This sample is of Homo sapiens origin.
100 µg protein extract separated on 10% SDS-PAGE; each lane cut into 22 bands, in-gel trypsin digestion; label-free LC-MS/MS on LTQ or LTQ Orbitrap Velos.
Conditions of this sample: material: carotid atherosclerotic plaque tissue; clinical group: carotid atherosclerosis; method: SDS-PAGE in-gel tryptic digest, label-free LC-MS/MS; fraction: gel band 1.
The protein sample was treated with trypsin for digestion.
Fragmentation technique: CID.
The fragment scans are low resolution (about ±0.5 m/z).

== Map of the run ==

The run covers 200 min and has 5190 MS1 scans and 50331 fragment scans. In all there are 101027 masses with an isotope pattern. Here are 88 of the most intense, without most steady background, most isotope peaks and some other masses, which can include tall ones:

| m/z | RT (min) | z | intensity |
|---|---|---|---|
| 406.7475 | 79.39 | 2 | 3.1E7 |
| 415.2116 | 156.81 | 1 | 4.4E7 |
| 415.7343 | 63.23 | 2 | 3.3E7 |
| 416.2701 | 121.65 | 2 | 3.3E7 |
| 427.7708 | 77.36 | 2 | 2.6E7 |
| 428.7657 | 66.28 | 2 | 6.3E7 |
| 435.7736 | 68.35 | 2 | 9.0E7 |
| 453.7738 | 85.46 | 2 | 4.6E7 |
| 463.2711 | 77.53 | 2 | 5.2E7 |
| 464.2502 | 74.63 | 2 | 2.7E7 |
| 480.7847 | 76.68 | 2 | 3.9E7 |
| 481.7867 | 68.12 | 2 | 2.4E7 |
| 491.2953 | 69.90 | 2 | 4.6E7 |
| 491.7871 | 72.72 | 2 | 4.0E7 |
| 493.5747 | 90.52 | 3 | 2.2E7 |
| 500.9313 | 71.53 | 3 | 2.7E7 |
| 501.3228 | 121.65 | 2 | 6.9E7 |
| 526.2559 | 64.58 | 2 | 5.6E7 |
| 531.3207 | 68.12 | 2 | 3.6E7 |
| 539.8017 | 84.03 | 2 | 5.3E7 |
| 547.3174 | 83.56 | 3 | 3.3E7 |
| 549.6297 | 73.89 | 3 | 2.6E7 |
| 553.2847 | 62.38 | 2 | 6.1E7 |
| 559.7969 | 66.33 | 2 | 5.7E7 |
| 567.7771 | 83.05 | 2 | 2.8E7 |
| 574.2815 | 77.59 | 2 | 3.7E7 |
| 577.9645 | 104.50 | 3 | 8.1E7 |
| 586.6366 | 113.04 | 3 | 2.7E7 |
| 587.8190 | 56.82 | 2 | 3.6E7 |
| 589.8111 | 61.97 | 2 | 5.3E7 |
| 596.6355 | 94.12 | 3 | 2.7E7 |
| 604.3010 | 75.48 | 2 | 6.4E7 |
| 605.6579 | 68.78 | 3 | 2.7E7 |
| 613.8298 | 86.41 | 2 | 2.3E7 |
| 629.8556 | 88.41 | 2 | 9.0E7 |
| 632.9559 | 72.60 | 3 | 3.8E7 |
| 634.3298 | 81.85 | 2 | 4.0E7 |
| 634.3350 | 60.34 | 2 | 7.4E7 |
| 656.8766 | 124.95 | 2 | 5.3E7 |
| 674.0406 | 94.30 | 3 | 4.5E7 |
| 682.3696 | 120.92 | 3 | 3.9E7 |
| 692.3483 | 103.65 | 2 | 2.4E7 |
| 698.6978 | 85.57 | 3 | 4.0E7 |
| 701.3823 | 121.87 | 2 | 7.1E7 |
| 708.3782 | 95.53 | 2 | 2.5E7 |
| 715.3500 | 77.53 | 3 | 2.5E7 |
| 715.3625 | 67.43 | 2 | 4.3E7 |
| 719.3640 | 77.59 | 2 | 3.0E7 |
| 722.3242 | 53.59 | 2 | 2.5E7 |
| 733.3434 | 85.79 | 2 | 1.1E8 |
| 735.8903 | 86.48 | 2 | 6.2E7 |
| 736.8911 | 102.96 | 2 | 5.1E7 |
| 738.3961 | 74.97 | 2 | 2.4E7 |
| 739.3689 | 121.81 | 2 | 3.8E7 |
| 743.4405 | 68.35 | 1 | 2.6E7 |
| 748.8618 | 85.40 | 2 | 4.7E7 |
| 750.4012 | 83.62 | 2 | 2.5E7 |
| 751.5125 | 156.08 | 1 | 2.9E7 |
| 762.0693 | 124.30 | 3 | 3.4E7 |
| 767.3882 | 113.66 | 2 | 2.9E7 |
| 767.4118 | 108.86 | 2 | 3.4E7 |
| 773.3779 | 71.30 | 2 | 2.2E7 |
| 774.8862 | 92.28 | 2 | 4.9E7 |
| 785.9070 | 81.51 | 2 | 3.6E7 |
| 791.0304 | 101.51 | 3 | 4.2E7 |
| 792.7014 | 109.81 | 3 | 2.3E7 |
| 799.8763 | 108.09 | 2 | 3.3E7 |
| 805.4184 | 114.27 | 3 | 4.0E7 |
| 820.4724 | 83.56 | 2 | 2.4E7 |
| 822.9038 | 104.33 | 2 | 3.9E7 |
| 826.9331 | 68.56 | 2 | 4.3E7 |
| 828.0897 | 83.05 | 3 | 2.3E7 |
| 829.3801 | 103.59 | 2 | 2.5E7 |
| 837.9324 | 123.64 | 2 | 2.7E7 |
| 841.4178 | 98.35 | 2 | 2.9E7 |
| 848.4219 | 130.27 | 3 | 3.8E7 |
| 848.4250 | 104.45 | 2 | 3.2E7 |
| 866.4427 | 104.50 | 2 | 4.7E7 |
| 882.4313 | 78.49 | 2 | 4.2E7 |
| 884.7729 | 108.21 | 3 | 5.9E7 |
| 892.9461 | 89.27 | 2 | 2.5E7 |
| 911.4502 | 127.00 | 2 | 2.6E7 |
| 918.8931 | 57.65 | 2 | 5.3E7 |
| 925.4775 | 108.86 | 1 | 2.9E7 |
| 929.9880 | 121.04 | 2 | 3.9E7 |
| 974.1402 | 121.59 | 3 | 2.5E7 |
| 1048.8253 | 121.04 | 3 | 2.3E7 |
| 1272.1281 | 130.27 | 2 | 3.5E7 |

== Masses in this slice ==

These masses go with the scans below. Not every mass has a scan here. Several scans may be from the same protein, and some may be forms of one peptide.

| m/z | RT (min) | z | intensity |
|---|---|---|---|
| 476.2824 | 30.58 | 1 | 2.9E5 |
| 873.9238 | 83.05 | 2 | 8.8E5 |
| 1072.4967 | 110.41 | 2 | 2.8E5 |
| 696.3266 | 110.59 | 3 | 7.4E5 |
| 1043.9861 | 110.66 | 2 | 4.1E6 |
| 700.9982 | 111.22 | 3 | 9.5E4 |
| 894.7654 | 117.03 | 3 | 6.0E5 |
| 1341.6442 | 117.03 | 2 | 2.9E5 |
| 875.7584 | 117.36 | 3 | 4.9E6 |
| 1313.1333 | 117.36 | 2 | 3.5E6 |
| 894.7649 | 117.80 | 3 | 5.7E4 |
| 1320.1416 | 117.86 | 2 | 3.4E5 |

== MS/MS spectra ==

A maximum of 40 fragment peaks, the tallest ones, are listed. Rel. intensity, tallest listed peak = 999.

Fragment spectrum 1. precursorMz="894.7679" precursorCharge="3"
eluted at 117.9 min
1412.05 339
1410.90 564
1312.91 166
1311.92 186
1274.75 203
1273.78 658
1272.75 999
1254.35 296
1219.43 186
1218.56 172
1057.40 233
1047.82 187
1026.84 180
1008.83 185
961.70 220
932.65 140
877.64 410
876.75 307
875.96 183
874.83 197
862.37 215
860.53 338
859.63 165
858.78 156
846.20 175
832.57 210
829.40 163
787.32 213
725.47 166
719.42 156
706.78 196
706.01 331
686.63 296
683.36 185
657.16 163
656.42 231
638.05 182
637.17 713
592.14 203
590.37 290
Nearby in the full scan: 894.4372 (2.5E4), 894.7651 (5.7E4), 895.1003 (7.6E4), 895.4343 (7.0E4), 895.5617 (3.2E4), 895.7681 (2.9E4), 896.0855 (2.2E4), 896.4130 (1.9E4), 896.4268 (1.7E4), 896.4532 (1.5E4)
Leading candidate: [+57.0215]-LEGDLTGPSVGVEVPDVELEC[+57.0215]PDAK
Estimated confidence: 10%
Lower-ranked matches: LEGD[+57.0215]LTGPSVGVEVPDVELEC[+57.0215]PDAK [10%]; LE[+57.0215]GDLTGPSVGVEVPDVELEC[+57.0215]PDAK [10%]
The doubt is over which residue is modified.
From: Neuroblast differentiation-associated protein AHNAK (AHNAK, Q09666), if the peptide is right
Annotated peaks for the leading candidate: 590.37: y5 | 592.14: b12^2 | 637.17: y11^2 | 656.42: b13^2 | 686.63: y12^2 or b6 | 706.01: b14^2 | 719.42: y6 | 725.47: b7-18 | 832.57: y7 | 961.70: y8 | 1026.84: b10 | 1272.75: y11 | 1273.78: y11 M+1 | 1311.92: b13 | 1312.91: b13 M+1 | 1410.90: b14 | 1412.05: b14 M+1

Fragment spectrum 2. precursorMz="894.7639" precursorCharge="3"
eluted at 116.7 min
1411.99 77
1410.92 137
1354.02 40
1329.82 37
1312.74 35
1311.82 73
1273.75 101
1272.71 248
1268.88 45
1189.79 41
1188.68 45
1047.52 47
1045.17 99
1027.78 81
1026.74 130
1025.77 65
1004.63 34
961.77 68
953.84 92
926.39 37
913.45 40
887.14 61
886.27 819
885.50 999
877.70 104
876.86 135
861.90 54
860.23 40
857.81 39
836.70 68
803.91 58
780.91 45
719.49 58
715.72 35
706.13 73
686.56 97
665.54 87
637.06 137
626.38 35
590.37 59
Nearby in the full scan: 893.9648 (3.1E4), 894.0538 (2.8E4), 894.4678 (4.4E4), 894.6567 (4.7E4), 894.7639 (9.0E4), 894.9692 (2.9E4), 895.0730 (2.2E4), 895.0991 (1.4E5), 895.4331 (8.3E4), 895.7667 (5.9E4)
Leading candidate: unidentified

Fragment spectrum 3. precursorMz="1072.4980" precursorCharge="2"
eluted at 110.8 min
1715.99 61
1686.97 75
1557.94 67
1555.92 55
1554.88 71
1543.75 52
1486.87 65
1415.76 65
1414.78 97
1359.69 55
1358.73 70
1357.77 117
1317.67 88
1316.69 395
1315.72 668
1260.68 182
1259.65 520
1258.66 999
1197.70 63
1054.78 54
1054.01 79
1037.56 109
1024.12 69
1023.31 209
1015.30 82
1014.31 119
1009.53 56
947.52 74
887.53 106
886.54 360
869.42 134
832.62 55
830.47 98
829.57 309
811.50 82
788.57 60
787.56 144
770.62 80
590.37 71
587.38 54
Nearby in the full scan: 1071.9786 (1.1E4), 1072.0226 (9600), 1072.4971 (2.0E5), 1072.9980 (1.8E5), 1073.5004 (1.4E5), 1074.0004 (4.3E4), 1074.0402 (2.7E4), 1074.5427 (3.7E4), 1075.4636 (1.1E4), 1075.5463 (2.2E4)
Leading candidate: [+57.0215]-GPFVEAEVPDVDLEC[+57.0215]PDAK
Estimated confidence: 70%
Lower-ranked matches: GPFVE[+57.0215]AEVPDVDLEC[+57.0215]PDAK [15%]
The doubt is over which residue is modified.
From: Neuroblast differentiation-associated protein AHNAK (AHNAK, Q09666), if the peptide is right
Annotated peaks for the leading candidate: 587.38: b5 | 590.37: y5 | 770.62: y14-18^2 | 787.56: b7 | 788.57: b7 M+1 | 832.62: y7 | 886.54: b8 | 887.53: b8 M+1 | 947.52: y8 | 1197.70: b11 | 1258.66: y11 | 1259.65: y11 M+1 | 1357.77: y12 | 1358.73: y12 M+1 | 1486.87: y13 | 1554.88: b14 | 1555.92: b14 M+1 | 1557.94: y14

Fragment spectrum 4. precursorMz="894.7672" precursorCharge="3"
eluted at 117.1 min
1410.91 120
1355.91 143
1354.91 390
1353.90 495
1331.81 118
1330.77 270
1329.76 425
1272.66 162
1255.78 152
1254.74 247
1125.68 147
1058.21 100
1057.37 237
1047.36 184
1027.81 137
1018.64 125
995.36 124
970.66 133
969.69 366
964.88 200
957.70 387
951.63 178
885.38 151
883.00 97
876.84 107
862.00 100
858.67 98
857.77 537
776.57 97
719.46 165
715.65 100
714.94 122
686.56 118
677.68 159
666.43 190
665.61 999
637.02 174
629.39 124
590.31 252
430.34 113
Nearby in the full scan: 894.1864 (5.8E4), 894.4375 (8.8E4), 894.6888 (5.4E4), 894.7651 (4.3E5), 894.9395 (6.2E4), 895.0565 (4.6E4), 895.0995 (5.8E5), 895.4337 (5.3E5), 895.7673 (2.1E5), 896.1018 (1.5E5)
Leading candidate: LEGDLTGPSVGVEVPDVE[+57.0215]LEC[+57.0215]PDAK
Estimated confidence: 25%
Lower-ranked matches: LEGDLTGPSVGVEVPDVELE[+57.0215]C[+57.0215]PDAK [10%]
The doubt is over which residue is modified.
From: Neuroblast differentiation-associated protein AHNAK (AHNAK, Q09666), if the peptide is right
Annotated peaks for the leading candidate: 430.34: y4 | 590.31: y5 | 629.39: b6 | 665.61: y11^2 | 677.68: b14^2 | 686.56: b7 | 714.94: y12^2 | 719.46: y6 | 857.77: y15^2 | 951.63: b10-18 | 969.69: b10 | 970.66: b10 M+1 | 1018.64: y8 | 1027.81: y19^2 | 1047.36: b20^2 | 1125.68: b12 | 1254.74: b13 | 1255.78: b13 M+1 | 1329.76: y11 | 1330.77: y11 M+1 | 1353.90: b14 | 1354.91: b14 M+1

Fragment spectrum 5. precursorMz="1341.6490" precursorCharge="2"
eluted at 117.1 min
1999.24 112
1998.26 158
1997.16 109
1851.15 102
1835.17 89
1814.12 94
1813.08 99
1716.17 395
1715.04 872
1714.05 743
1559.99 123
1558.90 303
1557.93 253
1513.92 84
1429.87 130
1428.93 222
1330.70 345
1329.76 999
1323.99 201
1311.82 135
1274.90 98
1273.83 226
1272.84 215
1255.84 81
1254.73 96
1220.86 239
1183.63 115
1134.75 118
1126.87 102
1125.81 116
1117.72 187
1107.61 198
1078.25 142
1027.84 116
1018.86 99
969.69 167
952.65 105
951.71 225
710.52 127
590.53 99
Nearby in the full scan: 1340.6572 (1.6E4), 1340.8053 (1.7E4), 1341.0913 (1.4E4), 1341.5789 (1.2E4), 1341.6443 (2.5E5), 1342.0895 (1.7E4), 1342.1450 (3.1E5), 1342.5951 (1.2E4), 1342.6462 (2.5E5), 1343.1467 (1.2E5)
Leading candidate: LEGDLTGPSVGVEVPDVE[+57.0215]LEC[+57.0215]PDAK
Estimated confidence: 50%
Lower-ranked matches: LEGDLTGPSVGVEVPDVELE[+57.0215]C[+57.0215]PDAK [15%]
The doubt is over which residue is modified.
From: Neuroblast differentiation-associated protein AHNAK (AHNAK, Q09666), if the peptide is right
Annotated peaks for the leading candidate: 590.53: y5 | 951.71: b10-18 | 952.65: b10-18 M+1 | 969.69: b10 | 1027.84: y19^2 | 1078.25: y20^2 | 1117.72: y9 | 1125.81: b12 | 1126.87: b12 M+1 | 1134.75: y21^2 | 1220.86: y23^2 | 1254.73: b13 | 1255.84: b13 M+1 | 1311.82: y11-18 | 1329.76: y11 | 1330.70: y11 M+1 | 1428.93: y12 | 1429.87: y12 M+1 | 1557.93: y13 | 1558.90: y13 M+1 | 1714.05: y15 | 1715.04: y15 M+1 | 1813.08: y16 | 1814.12: y16 M+1 | 1851.15: b18 | 1997.16: y18 | 1998.26: y18 M+1

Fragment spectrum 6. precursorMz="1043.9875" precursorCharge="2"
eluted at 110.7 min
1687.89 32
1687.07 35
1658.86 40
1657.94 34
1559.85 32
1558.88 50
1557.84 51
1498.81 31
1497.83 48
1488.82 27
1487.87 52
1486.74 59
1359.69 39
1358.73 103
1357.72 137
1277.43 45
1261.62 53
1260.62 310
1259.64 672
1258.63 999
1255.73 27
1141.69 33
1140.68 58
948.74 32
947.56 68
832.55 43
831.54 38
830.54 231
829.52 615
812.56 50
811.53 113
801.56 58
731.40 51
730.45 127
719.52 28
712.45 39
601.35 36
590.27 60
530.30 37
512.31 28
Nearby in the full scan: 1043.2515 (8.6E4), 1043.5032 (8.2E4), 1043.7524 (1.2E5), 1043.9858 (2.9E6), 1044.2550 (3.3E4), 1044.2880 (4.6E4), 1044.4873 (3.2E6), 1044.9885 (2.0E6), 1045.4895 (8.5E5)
Leading candidate: GPFVEAEVPDVDLEC[+57.0215]PDAK
Estimated confidence: 99%
Lower-ranked matches: none
From: Neuroblast differentiation-associated protein AHNAK (AHNAK, Q09666)
Annotated peaks: 512.31: b5-18 | 530.30: b5 | 590.27: y5 | 601.35: b6 | 712.45: b7-18 | 719.52: y6 | 730.45: b7 | 731.40: b7 M+1 | 801.56: a8 | 811.53: b8-18 | 812.56: b8-18 M+1 | 829.52: b8 | 830.54: b8 M+1 | 832.55: y7 | 947.56: y8 | 948.74: y8 M+1 | 1140.68: b11 | 1141.69: b11 M+1 | 1255.73: b12 | 1258.63: y11 | 1259.64: y11 M+1 | 1357.72: y12 | 1358.73: y12 M+1 | 1486.74: y13 | 1487.87: y13 M+1 | 1497.83: b14 | 1498.81: b14 M+1 | 1557.84: y14 | 1558.88: y14 M+1 | 1657.94: b15 | 1658.86: b15 M+1

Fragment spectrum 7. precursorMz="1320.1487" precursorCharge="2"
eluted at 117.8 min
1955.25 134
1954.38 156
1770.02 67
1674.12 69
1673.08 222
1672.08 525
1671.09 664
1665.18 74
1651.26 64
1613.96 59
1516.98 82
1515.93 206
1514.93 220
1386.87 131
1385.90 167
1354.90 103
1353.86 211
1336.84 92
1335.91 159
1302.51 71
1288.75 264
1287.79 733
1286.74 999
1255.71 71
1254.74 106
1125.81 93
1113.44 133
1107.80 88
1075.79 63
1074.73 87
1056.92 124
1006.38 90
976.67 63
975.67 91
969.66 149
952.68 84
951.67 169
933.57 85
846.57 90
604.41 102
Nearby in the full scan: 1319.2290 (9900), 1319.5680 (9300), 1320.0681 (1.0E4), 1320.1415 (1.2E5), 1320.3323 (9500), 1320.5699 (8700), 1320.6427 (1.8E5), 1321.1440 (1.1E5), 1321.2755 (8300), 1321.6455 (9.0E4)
Leading candidate: LEGDLTGPSVGVEVPDVELEC[+71.0371]PDAK
Estimated confidence: 70%
Lower-ranked matches: none
From: Neuroblast differentiation-associated protein AHNAK (AHNAK, Q09666), if the peptide is right
Annotated peaks: 604.41: y5 | 846.57: y7 | 951.67: b10-18 | 952.68: b10-18 M+1 | 969.66: b10 | 975.67: y8 | 976.67: y8 M+1 | 1006.38: y19^2 | 1056.92: y20^2 | 1074.73: y9 | 1075.79: y9 M+1 | 1107.80: b12-18 | 1113.44: y21^2 | 1125.81: b12 | 1254.74: b13 | 1255.71: b13 M+1 | 1286.74: y11 | 1287.79: y11 M+1 | 1335.91: b14-18 | 1336.84: b14-18 M+1 | 1353.86: b14 | 1354.90: b14 M+1 | 1385.90: y12 | 1386.87: y12 M+1 | 1514.93: y13 | 1515.93: y13 M+1 | 1613.96: y14 | 1665.18: b17 | 1671.09: y15 | 1672.08: y15 M+1 | 1770.02: y16

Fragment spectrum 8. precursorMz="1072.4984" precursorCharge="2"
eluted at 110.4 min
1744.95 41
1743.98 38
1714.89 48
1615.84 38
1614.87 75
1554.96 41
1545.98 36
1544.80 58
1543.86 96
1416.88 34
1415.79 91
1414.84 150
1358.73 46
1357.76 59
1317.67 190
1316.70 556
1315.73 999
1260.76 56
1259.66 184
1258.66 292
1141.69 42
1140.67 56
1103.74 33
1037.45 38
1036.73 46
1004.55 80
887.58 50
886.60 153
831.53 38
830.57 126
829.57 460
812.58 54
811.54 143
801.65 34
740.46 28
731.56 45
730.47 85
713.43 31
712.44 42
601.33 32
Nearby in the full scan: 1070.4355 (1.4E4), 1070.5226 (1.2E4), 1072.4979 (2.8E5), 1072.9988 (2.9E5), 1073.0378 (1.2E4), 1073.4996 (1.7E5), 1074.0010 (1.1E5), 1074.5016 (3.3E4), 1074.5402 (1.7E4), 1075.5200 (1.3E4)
Leading candidate: GPFVEAEVPDVDLE[+57.0215]C[+57.0215]PDAK
Estimated confidence: 45%
Lower-ranked matches: GPFVEAEVPDVD[+57.0215]LEC[+57.0215]PDAK [30%]
The doubt is over which residue is modified.
From: Neuroblast differentiation-associated protein AHNAK (AHNAK, Q09666), if the peptide is right
Annotated peaks for the leading candidate: 601.33: b6 | 712.44: b7-18 | 730.47: b7 | 731.56: b7 M+1 | 801.65: a8 | 811.54: b8-18 | 812.58: b8-18 M+1 | 829.57: b8 | 830.57: b8 M+1 | 1004.55: y8 | 1103.74: y9 | 1140.67: b11 | 1141.69: b11 M+1 | 1315.73: y11 | 1316.70: y11 M+1 | 1414.84: y12 | 1415.79: y12 M+1 | 1543.86: y13 | 1544.80: y13 M+1 | 1554.96: b14 | 1614.87: y14 | 1615.84: y14 M+1 | 1714.89: b15 | 1743.98: y15 | 1744.95: y15 M+1

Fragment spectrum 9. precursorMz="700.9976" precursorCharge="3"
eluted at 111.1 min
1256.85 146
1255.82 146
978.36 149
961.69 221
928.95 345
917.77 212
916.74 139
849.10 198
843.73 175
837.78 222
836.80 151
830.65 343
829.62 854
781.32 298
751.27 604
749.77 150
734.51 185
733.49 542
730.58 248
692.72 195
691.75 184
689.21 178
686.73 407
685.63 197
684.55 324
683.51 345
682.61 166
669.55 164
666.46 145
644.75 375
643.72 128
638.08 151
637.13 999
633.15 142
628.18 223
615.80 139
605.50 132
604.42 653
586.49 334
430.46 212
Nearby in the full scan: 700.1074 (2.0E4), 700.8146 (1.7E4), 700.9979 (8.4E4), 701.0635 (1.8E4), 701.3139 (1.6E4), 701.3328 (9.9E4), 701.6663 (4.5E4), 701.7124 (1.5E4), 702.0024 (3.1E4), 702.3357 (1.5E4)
Leading candidate: GPFVEAEVPDVDLEC[+71.0371]PDAK
Estimated confidence: 40%
Lower-ranked matches: none
From: Neuroblast differentiation-associated protein AHNAK (AHNAK, Q09666), if the peptide is right
Annotated peaks: 430.46: y4 | 586.49: y5-18 | 604.42: y5 | 605.50: y5 M+1 | 637.13: y11^2 | 686.73: y12^2 | 730.58: b7 | 733.49: y6 | 734.51: y6 M+1 | 749.77: b14^2 | 751.27: y13^2 | 829.62: b8 | 830.65: b8 M+1 | 836.80: b15^2 | 961.69: y8 | 978.36: b18^2 | 1255.82: b12

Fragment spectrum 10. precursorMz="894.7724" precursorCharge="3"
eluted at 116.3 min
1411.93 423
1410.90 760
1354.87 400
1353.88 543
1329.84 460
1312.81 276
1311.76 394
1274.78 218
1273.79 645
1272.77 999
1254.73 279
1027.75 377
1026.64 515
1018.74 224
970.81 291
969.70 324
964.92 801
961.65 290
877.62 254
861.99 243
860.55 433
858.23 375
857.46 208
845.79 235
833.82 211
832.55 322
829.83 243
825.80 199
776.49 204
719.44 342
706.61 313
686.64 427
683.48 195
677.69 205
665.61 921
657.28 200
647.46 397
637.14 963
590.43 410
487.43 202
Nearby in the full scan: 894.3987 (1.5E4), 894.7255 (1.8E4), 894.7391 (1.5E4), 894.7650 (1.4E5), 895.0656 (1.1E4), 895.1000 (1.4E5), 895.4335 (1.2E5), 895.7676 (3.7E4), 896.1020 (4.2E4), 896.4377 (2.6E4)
Leading candidate: LEGDLTGPSVGVEVPD[+57.0215]VELEC[+57.0215]PDAK
Estimated confidence: 10%
Lower-ranked matches: LEGDLTGPSVGVEVPDVELEC[+57.0215]PD[+57.0215]AK [10%]; LEGDLTGPSVGVEVPDVE[+57.0215]LEC[+57.0215]PDAK [10%]
The doubt is over which residue is modified.
From: Neuroblast differentiation-associated protein AHNAK (AHNAK, Q09666), if the peptide is right
Annotated peaks for the leading candidate: 590.43: y5 | 665.61: y11^2 | 677.69: b14^2 | 686.64: b7 | 719.44: y6 | 832.55: y7 | 857.46: y15^2 | 961.65: y8 | 969.70: b10 | 1018.74: y19-18^2 | 1026.64: b11 | 1254.73: b13 | 1329.84: y11 | 1353.88: b14 | 1354.87: b14 M+1

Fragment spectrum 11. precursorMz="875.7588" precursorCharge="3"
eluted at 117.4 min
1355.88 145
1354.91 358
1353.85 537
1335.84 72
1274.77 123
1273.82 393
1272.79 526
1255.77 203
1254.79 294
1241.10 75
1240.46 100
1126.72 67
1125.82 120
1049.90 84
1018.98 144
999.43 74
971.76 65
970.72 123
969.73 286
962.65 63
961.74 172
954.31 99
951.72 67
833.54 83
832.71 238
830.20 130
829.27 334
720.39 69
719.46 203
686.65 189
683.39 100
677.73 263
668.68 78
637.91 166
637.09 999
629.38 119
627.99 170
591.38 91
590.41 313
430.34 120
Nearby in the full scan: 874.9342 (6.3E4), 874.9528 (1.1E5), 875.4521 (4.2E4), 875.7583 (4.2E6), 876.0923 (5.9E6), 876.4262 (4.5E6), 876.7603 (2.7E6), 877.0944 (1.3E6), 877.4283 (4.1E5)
Leading candidate: LEGDLTGPSVGVEVPDVELEC[+57.0215]PDAK
Estimated confidence: 99%
Lower-ranked matches: none
From: Neuroblast differentiation-associated protein AHNAK (AHNAK, Q09666)
Annotated peaks: 430.34: y4 | 590.41: y5 | 591.38: y5 M+1 | 627.99: b13^2 | 629.38: b6 | 637.09: y11^2 | 677.73: b14^2 or y12-18^2 | 686.65: y12^2 or b7 | 719.46: y6 | 720.39: y6 M+1 | 829.27: y15^2 | 832.71: y7 | 833.54: y7 M+1 | 951.72: b10-18 | 954.31: b19^2 | 961.74: y8 | 962.65: y8 M+1 | 969.73: b10 | 999.43: y19^2 | 1018.98: b20^2 | 1049.90: y20^2 | 1125.82: b12 | 1126.72: b12 M+1 | 1240.46: b24^2 | 1254.79: b13 | 1255.77: b13 M+1 | 1272.79: y11 | 1273.82: y11 M+1 | 1335.84: b14-18 | 1353.85: b14 | 1354.91: b14 M+1

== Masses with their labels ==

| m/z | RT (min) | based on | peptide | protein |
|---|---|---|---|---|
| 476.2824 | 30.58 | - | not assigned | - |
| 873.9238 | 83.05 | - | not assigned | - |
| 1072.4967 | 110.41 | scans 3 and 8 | [+57.0215]-GPFVEAEVPDVDLEC[+57.0215]PDAK (uncertain) | AHNAK, if the peptide is right |
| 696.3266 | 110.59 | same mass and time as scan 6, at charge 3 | GPFVEAEVPDVDLEC[+57.0215]PDAK | AHNAK |
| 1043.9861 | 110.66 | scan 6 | GPFVEAEVPDVDLEC[+57.0215]PDAK | AHNAK |
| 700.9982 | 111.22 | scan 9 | GPFVEAEVPDVDLEC[+71.0371]PDAK (only a guess) | AHNAK, if the peptide is right |
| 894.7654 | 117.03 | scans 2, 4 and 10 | LEGDLTGPSVGVEVPDVE[+57.0215]LEC[+57.0215]PDAK (only a guess) | AHNAK, if the peptide is right |
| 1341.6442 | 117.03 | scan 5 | LEGDLTGPSVGVEVPDVE[+57.0215]LEC[+57.0215]PDAK (only a guess) | AHNAK, if the peptide is right |
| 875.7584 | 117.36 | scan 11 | LEGDLTGPSVGVEVPDVELEC[+57.0215]PDAK | AHNAK |
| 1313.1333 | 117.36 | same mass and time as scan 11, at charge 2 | LEGDLTGPSVGVEVPDVELEC[+57.0215]PDAK | AHNAK |
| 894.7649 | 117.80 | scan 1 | [+57.0215]-LEGDLTGPSVGVEVPDVELEC[+57.0215]PDAK (only a guess) | AHNAK, if the peptide is right |
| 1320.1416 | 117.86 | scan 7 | LEGDLTGPSVGVEVPDVELEC[+71.0371]PDAK (uncertain) | AHNAK, if the peptide is right |

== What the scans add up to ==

- Scans 6 and 11: 2 peptides of Neuroblast differentiation-associated protein AHNAK (AHNAK, Q09666). These scans cover residues 1819-1837 and 1880-1904 of its 5890 residues. Scans 1, 3, 4, 5, 7, 8, 9 and 10 may belong here too.